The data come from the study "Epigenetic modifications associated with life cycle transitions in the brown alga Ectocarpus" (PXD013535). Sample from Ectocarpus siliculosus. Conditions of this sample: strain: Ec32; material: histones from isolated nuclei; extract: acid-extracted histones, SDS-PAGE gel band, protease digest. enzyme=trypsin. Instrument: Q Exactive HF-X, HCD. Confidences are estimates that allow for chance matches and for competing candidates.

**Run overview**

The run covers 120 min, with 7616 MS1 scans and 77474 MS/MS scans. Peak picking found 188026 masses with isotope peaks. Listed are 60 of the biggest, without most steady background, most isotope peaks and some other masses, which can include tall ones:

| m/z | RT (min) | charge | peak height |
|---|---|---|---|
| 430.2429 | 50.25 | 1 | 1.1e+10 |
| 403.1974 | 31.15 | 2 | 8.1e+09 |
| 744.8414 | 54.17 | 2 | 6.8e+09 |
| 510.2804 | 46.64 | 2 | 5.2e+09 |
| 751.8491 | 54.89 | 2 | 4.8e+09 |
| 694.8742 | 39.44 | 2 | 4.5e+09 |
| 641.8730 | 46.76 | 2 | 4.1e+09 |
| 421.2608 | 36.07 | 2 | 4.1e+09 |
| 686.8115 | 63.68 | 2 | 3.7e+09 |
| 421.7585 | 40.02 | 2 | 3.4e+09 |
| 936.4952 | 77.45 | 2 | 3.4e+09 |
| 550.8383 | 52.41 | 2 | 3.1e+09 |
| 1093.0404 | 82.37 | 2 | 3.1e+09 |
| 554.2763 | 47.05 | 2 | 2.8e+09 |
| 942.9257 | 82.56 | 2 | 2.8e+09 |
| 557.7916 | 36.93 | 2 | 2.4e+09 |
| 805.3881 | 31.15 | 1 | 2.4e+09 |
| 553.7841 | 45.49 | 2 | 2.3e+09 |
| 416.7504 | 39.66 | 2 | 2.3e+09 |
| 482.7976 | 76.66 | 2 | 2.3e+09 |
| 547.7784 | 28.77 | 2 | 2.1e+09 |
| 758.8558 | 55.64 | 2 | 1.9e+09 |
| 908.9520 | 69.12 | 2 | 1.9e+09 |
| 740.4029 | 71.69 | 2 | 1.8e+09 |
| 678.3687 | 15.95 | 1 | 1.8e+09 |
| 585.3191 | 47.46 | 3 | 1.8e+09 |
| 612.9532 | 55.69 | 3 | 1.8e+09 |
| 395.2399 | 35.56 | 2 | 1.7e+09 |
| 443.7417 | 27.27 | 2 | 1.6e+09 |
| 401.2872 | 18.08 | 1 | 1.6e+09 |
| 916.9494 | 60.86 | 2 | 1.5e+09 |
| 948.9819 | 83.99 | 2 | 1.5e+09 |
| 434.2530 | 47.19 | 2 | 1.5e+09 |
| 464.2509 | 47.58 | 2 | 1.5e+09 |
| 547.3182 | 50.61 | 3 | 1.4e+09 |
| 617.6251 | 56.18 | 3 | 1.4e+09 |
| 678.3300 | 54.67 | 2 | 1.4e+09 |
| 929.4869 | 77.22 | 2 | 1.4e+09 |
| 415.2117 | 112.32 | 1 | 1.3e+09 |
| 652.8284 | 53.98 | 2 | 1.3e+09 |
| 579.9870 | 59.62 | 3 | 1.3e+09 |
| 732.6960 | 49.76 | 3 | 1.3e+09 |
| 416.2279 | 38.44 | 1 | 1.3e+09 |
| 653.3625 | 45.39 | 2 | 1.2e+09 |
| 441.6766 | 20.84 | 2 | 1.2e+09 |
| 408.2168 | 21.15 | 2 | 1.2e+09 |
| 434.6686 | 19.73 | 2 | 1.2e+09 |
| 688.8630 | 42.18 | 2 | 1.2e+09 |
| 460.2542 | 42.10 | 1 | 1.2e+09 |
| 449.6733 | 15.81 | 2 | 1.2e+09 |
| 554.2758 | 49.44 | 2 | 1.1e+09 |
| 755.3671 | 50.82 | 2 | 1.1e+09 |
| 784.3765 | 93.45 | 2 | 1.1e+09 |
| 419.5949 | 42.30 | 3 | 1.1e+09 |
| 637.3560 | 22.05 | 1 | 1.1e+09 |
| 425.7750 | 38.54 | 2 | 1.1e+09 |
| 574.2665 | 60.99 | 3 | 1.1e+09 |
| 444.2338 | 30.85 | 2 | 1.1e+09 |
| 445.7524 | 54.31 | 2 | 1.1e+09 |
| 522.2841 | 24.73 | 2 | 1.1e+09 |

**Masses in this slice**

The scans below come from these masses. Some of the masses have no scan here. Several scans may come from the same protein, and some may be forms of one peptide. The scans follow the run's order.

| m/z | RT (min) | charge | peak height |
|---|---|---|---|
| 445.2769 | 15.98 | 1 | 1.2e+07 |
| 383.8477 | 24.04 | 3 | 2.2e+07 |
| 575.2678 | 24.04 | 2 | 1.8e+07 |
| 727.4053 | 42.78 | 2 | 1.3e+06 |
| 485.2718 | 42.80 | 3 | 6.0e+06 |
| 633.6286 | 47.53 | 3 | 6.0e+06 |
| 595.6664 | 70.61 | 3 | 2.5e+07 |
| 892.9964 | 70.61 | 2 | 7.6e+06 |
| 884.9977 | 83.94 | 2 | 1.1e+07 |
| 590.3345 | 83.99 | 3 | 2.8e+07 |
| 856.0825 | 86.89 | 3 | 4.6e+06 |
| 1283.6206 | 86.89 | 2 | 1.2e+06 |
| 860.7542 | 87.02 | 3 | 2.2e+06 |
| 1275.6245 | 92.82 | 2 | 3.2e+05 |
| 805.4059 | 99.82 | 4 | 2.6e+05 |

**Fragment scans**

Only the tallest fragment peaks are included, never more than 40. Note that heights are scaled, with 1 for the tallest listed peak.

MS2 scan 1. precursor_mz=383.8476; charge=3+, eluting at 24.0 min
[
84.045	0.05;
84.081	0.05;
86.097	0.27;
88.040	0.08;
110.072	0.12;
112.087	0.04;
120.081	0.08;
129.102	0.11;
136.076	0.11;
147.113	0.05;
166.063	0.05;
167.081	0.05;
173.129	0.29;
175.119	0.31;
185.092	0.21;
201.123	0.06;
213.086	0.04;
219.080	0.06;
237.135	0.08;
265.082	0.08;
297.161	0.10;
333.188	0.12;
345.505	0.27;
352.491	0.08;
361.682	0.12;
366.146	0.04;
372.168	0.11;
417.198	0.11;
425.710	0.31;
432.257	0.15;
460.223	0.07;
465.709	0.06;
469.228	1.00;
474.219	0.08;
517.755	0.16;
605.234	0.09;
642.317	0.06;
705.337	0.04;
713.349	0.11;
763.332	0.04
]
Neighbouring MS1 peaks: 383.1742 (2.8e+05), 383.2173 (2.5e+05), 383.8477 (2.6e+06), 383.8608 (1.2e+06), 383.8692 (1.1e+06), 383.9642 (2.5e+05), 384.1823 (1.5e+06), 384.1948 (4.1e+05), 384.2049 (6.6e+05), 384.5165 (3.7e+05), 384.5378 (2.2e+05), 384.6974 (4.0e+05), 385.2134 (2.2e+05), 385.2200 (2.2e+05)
Top candidate: DPSQERFDR
Confidence in the match: 99%
Fragment assignments: 175.119 = y1 | 297.161 = y4++ | 361.682 = y5++ | 425.710 = y6++ | 469.228 = y7++ | 517.755 = y8++ | 345.505 = y8+++ | 213.086 = b2 | 705.337 = y5-NH3 | 417.198 = y6-NH3++ | 460.223 = y7-H2O++ | 88.040 = a1 | 185.092 = a2 | 84.045 = imm E-H2O | 112.087 = imm R-NH3 | 120.081 = imm F

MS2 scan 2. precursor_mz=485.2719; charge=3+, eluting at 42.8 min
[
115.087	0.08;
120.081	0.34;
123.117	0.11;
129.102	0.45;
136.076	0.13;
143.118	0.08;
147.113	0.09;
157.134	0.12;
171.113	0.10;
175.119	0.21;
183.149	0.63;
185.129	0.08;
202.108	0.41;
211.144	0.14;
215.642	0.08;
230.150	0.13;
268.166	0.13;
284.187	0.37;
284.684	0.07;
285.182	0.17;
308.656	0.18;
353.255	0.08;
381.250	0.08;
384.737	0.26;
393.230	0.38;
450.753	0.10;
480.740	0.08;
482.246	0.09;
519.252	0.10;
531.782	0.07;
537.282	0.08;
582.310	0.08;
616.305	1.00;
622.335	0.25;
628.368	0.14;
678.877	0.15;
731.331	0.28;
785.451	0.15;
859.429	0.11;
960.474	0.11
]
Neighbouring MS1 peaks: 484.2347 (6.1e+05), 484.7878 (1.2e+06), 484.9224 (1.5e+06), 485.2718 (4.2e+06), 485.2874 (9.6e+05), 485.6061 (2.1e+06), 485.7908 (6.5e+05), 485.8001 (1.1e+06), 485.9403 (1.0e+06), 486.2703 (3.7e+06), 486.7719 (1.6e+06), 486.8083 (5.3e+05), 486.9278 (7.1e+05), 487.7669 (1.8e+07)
Top candidate: PLGLLTKDPSQER
Confidence in the match: 99%
Fragment assignments: 175.119 = y1 | 519.252 = y4 | 616.305 = y5 | 308.656 = y5++ | 731.331 = y6 | 859.429 = y7 | 960.474 = y8 | 480.740 = y8++ | 537.282 = y9++ | 622.335 = y11++ | 678.877 = y12++ | 211.144 = b2 | 268.166 = b3 | 381.250 = b4 | 183.149 = a2 | 353.255 = a4 | 143.118 = int. LG-CO | 171.113 = int. LG | 230.150 = int. TK

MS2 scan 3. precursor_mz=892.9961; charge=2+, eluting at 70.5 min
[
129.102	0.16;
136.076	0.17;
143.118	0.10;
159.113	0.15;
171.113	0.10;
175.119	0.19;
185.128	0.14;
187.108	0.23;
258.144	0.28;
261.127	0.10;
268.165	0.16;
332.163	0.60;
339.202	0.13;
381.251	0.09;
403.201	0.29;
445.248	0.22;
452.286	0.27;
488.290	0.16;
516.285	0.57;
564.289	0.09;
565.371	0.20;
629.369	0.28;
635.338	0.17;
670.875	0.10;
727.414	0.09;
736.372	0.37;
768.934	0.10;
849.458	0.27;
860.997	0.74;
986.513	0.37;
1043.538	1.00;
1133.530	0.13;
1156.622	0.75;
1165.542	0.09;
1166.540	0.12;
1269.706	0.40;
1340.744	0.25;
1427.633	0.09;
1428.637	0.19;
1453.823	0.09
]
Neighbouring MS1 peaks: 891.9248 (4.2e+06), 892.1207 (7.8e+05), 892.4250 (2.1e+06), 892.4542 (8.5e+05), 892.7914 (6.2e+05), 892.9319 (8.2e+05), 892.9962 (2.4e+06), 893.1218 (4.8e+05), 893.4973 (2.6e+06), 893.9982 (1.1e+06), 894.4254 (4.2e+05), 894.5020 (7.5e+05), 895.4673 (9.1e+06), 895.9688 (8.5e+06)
Top candidate: IAM(ox)LAILGHITAQNFR
Confidence in the match: 99%
Fragment assignments: 175.119 = y1 | 564.289 = y4 | 736.372 = y6 | 849.458 = y7 | 986.513 = y8 | 1043.538 = y9 | 1156.622 = y10 | 1269.706 = y11 | 1340.744 = y12 | 670.875 = y12++ | 1453.823 = y13 | 727.414 = y13++ | 185.128 = b2 | 332.163 = b3 | 445.248 = b4 | 516.285 = b5 | 629.369 = b6 | 268.165 = b3-CH4SO | 381.251 = b4-CH4SO | 452.286 = b5-CH4SO | 565.371 = b6-CH4SO | 488.290 = a5 | 860.997 = precursor-CH4SO++ | 143.118 = int. LG-CO | 171.113 = int. LG | 261.127 = int. M(ox)L | 403.201 = int. AM(ox)LA

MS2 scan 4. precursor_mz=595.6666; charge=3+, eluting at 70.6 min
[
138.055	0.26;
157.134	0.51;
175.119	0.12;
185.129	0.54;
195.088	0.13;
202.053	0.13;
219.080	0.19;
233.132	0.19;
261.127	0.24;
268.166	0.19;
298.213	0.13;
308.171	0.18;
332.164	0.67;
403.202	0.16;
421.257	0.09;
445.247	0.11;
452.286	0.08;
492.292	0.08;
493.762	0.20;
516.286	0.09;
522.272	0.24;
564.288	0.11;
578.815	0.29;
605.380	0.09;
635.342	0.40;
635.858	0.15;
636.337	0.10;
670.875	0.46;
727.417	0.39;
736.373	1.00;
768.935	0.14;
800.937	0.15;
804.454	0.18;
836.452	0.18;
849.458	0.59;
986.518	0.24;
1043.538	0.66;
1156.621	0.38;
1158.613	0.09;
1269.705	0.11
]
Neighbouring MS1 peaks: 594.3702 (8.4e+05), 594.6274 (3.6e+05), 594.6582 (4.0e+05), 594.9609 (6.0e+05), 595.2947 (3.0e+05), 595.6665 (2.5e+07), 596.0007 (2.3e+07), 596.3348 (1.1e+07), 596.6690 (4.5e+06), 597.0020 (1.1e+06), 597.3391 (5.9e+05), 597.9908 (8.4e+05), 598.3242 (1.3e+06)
Same neutral mass as scan 3, in a different charge state and at about the same time. Shared peaks include scan 3's y6, y7, y8, y9, y10, y11, y12++ and y13++.
Top candidate: IAM(ox)LAILGHITAQNFR
Confidence in the match: 99%
Fragment assignments: 175.119 = y1 | 564.288 = y4 | 736.373 = y6 | 849.458 = y7 | 986.518 = y8 | 493.762 = y8++ | 1043.538 = y9 | 522.272 = y9++ | 1156.621 = y10 | 578.815 = y10++ | 1269.705 = y11 | 670.875 = y12++ | 727.417 = y13++ | 800.937 = y14++ | 836.452 = y15++ | 185.129 = b2 | 332.164 = b3 | 445.247 = b4 | 516.286 = b5 | 768.935 = y14-CH4SO++ | 804.454 = y15-CH4SO++ | 268.166 = b3-CH4SO | 452.286 = b5-CH4SO | 157.134 = a2 | 195.088 = int. GH | 219.080 = int. AM(ox) | 233.132 = int. M(ox)L-CO | 261.127 = int. M(ox)L | 298.213 = int. LAI | 308.171 = int. LGH | 403.202 = int. AM(ox)LA | 421.257 = int. ILGH

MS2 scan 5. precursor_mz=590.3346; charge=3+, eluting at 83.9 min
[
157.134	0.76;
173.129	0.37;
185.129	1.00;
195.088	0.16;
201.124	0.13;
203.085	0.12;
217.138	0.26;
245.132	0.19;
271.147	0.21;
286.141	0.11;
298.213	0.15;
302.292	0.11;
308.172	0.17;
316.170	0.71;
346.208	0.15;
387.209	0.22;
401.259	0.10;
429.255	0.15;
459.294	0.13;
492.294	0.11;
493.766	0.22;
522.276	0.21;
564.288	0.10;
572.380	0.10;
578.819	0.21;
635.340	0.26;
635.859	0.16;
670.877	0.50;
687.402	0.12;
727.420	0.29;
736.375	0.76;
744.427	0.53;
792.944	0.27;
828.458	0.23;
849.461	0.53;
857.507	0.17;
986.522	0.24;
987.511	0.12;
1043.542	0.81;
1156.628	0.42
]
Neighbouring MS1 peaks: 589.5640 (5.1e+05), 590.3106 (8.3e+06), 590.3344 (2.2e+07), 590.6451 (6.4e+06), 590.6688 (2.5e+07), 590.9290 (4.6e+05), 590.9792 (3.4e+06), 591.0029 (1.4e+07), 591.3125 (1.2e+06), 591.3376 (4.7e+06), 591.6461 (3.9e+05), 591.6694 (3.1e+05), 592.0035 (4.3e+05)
Against scan 3, this peptide measures about 16.00 Da lighter. Shared peaks include that scan's y4, y6, y7, y8, y9, y10, y12++ and y13++. Shifted by that mass: that scan's b3 to 316.170, b4 to 429.255.
Top candidate: IAMLAILGHITAQNFR
Confidence in the match: 99%
Fragment assignments: 564.288 = y4 | 736.375 = y6 | 849.461 = y7 | 986.522 = y8 | 493.766 = y8++ | 1043.542 = y9 | 522.276 = y9++ | 1156.628 = y10 | 578.819 = y10++ | 670.877 = y12++ | 727.420 = y13++ | 792.944 = y14++ | 828.458 = y15++ | 185.129 = b2 | 316.170 = b3 | 429.255 = b4 | 157.134 = a2 | 401.259 = a4 | 195.088 = int. GH | 203.085 = int. AM | 217.138 = int. ML-CO | 245.132 = int. ML | 298.213 = int. LAI | 308.172 = int. LGH | 387.209 = int. AMLA
Another precursor seems to contribute: SLTSM(ox)TGFALGDLLAQK, charge 3, m/z 590.31; its peaks: 201.124 = b2 | 346.208 = y3 | 459.294 = y4 | 572.380 = y5 | 687.402 = y6 | 744.427 = y7 | 857.507 = y8

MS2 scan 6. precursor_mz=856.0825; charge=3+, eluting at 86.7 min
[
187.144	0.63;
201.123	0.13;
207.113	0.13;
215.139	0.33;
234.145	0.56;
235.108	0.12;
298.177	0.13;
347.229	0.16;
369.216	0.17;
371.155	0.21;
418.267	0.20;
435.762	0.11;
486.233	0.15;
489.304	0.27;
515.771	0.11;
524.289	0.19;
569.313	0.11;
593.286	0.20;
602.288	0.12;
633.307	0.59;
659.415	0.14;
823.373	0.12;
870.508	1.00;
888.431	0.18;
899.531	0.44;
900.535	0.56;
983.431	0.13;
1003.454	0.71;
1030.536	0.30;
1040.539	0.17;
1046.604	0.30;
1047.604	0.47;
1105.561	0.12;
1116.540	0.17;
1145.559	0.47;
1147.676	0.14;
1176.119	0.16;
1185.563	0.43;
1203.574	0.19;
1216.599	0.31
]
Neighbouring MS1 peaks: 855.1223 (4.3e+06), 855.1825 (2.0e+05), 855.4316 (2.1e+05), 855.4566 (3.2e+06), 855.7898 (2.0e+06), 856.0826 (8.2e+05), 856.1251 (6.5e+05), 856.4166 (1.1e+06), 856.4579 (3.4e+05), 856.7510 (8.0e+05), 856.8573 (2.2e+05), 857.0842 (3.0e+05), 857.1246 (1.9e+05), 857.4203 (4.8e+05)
Top candidate: FPGM(ox)LAPSADLSFADC(cam)PNGLAAISK
Confidence in the match: 98%
Fragment assignments: 234.145 = y2 | 347.229 = y3 | 418.267 = y4 | 489.304 = y5 | 659.415 = y7 | 870.508 = y9 | 1030.536 = y10 | 515.771 = y10++ | 1145.559 = y11 | 1216.599 = y12 | 633.307 = b6 | 888.431 = b9 | 1003.454 = b10 | 1116.540 = b11 | 1203.574 = b12 | 201.123 = y4-NH3++ | 569.313 = b6-CH4SO | 1185.563 = b12-H2O | 207.113 = int. SF-CO | 235.108 = int. SF | 369.216 = int. LAPS | 371.155 = int. PSAD

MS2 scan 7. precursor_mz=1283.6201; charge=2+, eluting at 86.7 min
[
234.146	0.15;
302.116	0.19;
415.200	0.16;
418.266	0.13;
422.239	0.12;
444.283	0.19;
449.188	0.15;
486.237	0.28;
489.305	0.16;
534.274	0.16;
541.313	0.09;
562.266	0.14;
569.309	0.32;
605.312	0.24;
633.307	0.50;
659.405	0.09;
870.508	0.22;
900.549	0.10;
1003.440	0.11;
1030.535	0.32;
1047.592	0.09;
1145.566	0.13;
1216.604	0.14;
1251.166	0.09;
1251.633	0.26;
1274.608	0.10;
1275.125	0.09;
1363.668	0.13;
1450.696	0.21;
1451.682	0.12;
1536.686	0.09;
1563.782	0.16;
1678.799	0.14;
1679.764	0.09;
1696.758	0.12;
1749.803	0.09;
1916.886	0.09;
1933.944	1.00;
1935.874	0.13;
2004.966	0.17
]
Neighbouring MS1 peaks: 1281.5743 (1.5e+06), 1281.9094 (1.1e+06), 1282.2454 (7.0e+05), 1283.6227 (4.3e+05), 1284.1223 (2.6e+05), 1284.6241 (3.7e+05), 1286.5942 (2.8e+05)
Same neutral mass as scan 6, at another charge and at about the same time. Shared peaks include scan 6's y2, y4, y5, y7, y9, y10, y11 and y12.
Top candidate: FPGM(ox)LAPSADLSFADC(cam)PNGLAAISK
Confidence in the match: 99%
Fragment assignments: 234.146 = y2 | 418.266 = y4 | 489.305 = y5 | 659.405 = y7 | 870.508 = y9 | 1030.535 = y10 | 1145.566 = y11 | 1216.604 = y12 | 1363.668 = y13 | 1450.696 = y14 | 1563.782 = y15 | 1678.799 = y16 | 1933.944 = y19 | 2004.966 = y20 | 449.188 = b4 | 562.266 = b5 | 633.307 = b6 | 1003.440 = b10 | 1536.686 = b15 | 1696.758 = b16 | 1916.886 = y19-NH3 | 569.309 = b6-CH4SO | 534.274 = a5 | 605.312 = a6 | 1274.608 = precursor-H2O++ | 1275.125 = precursor-NH3++ | 302.116 = int. PGM(ox) | 415.200 = int. PGM(ox)L | 486.237 = int. PGM(ox)LA

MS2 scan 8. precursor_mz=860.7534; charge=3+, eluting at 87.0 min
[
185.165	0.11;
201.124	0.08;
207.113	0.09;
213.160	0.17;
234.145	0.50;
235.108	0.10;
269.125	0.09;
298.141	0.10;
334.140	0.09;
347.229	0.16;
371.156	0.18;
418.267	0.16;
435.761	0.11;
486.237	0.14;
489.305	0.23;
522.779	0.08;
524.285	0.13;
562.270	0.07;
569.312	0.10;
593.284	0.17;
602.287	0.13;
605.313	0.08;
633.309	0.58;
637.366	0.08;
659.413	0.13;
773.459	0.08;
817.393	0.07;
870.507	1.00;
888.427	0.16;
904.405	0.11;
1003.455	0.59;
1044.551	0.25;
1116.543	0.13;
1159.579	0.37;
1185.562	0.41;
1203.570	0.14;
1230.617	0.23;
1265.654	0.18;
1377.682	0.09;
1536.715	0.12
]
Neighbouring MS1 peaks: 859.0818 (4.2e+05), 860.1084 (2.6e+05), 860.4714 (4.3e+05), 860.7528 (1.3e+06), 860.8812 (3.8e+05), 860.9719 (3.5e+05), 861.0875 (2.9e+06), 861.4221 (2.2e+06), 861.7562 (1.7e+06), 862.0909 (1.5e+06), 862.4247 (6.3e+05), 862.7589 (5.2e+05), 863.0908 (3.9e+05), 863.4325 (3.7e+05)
Top candidate: FPGM(ox)LAPSADLSFADC(pam)PNGLAAISK
Confidence in the match: 45%
Other contenders: FP(ox)GMLAPSADLSFADC(pam)PNGLAAISK (confidence 40%)
Same sequence; the site is what is uncertain.
Fragment assignments for the leading candidate: 234.145 = y2 | 347.229 = y3 | 418.267 = y4 | 489.305 = y5 | 659.413 = y7 | 773.459 = y8 | 870.507 = y9 | 435.761 = y9++ | 1044.551 = y10 | 522.779 = y10++ | 1159.579 = y11 | 1230.617 = y12 | 1377.682 = y13 | 562.270 = b5 | 633.309 = b6 | 817.393 = b8 | 888.427 = b9 | 1003.455 = b10 | 1116.543 = b11 | 1203.570 = b12 | 1536.715 = b15 | 201.124 = y4-NH3++ | 569.312 = b6-CH4SO | 1185.562 = b12-H2O | 605.313 = a6 | 207.113 = int. SF-CO | 235.108 = int. SF | 269.125 = int. PNG | 334.140 = int. FAD | 371.156 = int. PSAD | 486.237 = int. PGM(ox)LA | 524.285 = int. PNGLAA

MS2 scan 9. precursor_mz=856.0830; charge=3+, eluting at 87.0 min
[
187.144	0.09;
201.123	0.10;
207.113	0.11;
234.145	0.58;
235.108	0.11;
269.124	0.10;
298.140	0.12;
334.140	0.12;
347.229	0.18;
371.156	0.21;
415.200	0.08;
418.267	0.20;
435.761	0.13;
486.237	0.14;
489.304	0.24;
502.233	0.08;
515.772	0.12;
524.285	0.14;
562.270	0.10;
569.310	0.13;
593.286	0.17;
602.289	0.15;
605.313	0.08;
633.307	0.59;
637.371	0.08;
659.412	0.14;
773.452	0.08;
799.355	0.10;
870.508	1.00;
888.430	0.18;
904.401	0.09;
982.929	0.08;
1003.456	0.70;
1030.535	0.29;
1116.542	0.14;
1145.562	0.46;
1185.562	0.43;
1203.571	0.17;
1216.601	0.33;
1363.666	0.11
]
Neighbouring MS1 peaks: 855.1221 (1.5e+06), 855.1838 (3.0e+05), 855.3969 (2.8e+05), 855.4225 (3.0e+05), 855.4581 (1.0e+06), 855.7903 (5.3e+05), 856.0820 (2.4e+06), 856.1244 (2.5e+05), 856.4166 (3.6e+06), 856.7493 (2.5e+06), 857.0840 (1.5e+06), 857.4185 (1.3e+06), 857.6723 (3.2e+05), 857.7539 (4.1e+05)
The same precursor as scan 6 and at about the same time. The peaks in common include scan 6's y4, y5, y7, y9, y10, y10++, y11 and y12.
Top candidate: FPGM(ox)LAPSADLSFADC(cam)PNGLAAISK
Confidence in the match: 95%
Fragment assignments: 234.145 = y2 | 347.229 = y3 | 418.267 = y4 | 489.304 = y5 | 659.412 = y7 | 773.452 = y8 | 870.508 = y9 | 435.761 = y9++ | 1030.535 = y10 | 515.772 = y10++ | 1145.562 = y11 | 1216.601 = y12 | 1363.666 = y13 | 562.270 = b5 | 633.307 = b6 | 888.430 = b9 | 1003.456 = b10 | 1116.542 = b11 | 1203.571 = b12 | 201.123 = y4-NH3++ | 569.310 = b6-CH4SO | 1185.562 = b12-H2O | 605.313 = a6 | 207.113 = int. SF-CO | 235.108 = int. SF | 269.124 = int. PNG | 334.140 = int. FAD | 371.156 = int. PSAD | 415.200 = int. PGM(ox)L | 486.237 = int. PGM(ox)LA | 524.285 = int. PNGLAA

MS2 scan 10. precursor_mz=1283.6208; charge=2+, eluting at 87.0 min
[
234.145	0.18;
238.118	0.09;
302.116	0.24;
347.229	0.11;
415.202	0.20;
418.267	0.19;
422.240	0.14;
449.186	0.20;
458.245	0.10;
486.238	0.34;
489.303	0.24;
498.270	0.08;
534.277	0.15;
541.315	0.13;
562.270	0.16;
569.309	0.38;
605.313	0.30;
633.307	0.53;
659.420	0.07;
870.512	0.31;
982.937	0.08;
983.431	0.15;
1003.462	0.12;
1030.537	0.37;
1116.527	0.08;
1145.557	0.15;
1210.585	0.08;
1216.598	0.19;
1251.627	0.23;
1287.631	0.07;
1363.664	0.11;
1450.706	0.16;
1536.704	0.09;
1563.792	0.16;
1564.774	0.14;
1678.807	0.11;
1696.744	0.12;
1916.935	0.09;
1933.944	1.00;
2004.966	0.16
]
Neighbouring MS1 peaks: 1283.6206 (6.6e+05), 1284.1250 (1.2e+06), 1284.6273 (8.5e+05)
The same neutral mass as scan 9, in a different charge state and at about the same time. Shared peaks include scan 9's y4, y5, y7, y9, y10, y11, y12 and y13.
Top candidate: FPGM(ox)LAPSADLSFADC(cam)PNGLAAISK
Confidence in the match: 99%
Fragment assignments: 234.145 = y2 | 347.229 = y3 | 418.267 = y4 | 489.303 = y5 | 659.420 = y7 | 870.512 = y9 | 1030.537 = y10 | 1145.557 = y11 | 1216.598 = y12 | 1363.664 = y13 | 1450.706 = y14 | 1563.792 = y15 | 1678.807 = y16 | 1933.944 = y19 | 2004.966 = y20 | 449.186 = b4 | 562.270 = b5 | 633.307 = b6 | 1003.462 = b10 | 1116.527 = b11 | 1536.704 = b15 | 1696.744 = b16 | 1916.935 = y19-NH3 | 498.270 = b5-CH4SO | 569.309 = b6-CH4SO | 534.277 = a5 | 605.313 = a6 | 1251.627 = precursor-CH4SO++ | 302.116 = int. PGM(ox) | 415.202 = int. PGM(ox)L | 486.238 = int. PGM(ox)LA

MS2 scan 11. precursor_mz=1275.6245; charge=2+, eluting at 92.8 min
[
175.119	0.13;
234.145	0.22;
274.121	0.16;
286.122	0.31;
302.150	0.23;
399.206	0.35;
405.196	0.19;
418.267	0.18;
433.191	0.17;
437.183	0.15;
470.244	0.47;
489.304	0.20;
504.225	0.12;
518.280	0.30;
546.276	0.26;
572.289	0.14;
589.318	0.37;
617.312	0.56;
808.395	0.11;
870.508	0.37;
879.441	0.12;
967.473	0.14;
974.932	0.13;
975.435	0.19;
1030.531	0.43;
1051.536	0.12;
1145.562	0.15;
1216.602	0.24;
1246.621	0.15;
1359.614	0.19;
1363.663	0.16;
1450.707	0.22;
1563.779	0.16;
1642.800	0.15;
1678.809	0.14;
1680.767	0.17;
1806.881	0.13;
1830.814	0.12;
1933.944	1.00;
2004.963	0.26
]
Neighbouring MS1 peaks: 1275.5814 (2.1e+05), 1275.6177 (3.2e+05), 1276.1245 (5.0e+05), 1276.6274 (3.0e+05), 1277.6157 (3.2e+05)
Relative to scan 7, the neutral mass is about 15.99 Da lighter. The peaks in common include scan 7's y11, y12, y13, y14, y15, y16, y19 and y20. Shifted by that mass: that scan's b4 to 433.191, b5 to 546.276, b6 to 617.312.
Top candidate: FPGMLAPSADLSFADC(cam)PNGLAAISK
Confidence in the match: 99%
Fragment assignments: 234.145 = y2 | 418.267 = y4 | 489.304 = y5 | 870.508 = y9 | 1030.531 = y10 | 1145.562 = y11 | 1216.602 = y12 | 1363.663 = y13 | 1450.707 = y14 | 1563.779 = y15 | 1678.809 = y16 | 1933.944 = y19 | 967.473 = y19++ | 2004.963 = y20 | 302.150 = b3 | 433.191 = b4 | 546.276 = b5 | 617.312 = b6 | 405.196 = a4 | 518.280 = a5 | 589.318 = a6 | 286.122 = int. PGM | 399.206 = int. PGML | 470.244 = int. PGMLA

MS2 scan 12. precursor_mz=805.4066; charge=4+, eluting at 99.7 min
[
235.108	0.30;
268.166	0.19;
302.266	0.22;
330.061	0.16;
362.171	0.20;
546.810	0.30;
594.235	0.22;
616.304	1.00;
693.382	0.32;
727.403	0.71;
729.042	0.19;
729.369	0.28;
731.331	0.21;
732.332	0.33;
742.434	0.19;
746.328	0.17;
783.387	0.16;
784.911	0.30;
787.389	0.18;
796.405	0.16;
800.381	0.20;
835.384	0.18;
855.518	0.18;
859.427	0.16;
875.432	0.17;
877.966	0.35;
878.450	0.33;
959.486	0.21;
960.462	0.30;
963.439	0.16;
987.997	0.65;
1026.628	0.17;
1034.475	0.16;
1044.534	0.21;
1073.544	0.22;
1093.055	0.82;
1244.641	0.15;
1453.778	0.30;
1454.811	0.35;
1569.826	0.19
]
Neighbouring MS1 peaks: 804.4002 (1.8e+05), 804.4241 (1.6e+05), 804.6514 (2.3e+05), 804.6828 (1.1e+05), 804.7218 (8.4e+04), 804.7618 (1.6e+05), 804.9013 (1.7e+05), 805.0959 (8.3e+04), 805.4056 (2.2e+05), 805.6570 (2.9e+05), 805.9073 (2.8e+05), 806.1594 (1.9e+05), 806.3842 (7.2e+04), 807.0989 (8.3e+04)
Compared with scan 2, the neutral mass is about 1764.80 Da heavier. Shared peaks include that scan's y5, y6, y7 and y8.
Top candidate: SFETEIGAQAPIGYWDPLGLLTKDPSQER
Confidence in the match: 99%
Fragment assignments: 616.304 = y5 | 731.331 = y6 | 859.427 = y7 | 960.462 = y8 | 1073.544 = y9 | 1453.778 = y13 | 727.403 = y13++ | 784.911 = y14++ | 877.966 = y15++ | 959.486 = y16++ | 987.997 = y17++ | 1044.534 = y18++ | 1093.055 = y19++ | 729.042 = y19+++ | 235.108 = b2 | 594.235 = b5 | 835.384 = b8 | 963.439 = b9 | 1034.475 = b10 | 1244.641 = b23++ | 746.328 = b7-H2O | 268.166 = int. PIG | 732.332 = int. PIGYWD

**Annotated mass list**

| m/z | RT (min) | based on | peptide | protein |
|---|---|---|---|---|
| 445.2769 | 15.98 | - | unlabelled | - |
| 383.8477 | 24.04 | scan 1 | DPSQERFDR | LHCP24 |
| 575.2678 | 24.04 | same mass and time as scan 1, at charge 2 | DPSQERFDR | LHCP24 |
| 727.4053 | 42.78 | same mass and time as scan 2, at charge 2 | PLGLLTKDPSQER | LHCP24 |
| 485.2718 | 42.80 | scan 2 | PLGLLTKDPSQER | LHCP24 |
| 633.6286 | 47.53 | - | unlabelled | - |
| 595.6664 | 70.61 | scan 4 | IAM(ox)LAILGHITAQNFR | LHCP24 |
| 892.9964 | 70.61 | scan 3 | IAM(ox)LAILGHITAQNFR | LHCP24 |
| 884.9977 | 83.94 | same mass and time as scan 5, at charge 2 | IAMLAILGHITAQNFR | LHCP24 |
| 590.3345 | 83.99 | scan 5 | IAMLAILGHITAQNFR | LHCP24 |
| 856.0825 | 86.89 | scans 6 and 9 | FPGM(ox)LAPSADLSFADC(cam)PNGLAAISK | LHCP24 |
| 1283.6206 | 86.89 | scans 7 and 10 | FPGM(ox)LAPSADLSFADC(cam)PNGLAAISK | LHCP24 |
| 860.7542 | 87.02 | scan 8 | FPGM(ox)LAPSADLSFADC(pam)PNGLAAISK (site uncertain) | LHCP24 |
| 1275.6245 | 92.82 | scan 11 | FPGMLAPSADLSFADC(cam)PNGLAAISK | LHCP24 |
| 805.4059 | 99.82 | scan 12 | SFETEIGAQAPIGYWDPLGLLTKDPSQER | LHCP24 |

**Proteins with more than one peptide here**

- Scans 1, 2, 3, 4, 5, 6, 7, 8, 9, 10, 11 and 12: 5 peptides of Light harvesting complex protein (LHCP24, D7FIR0). These scans cover residues 45-76 and 87-127 of its 222 residues.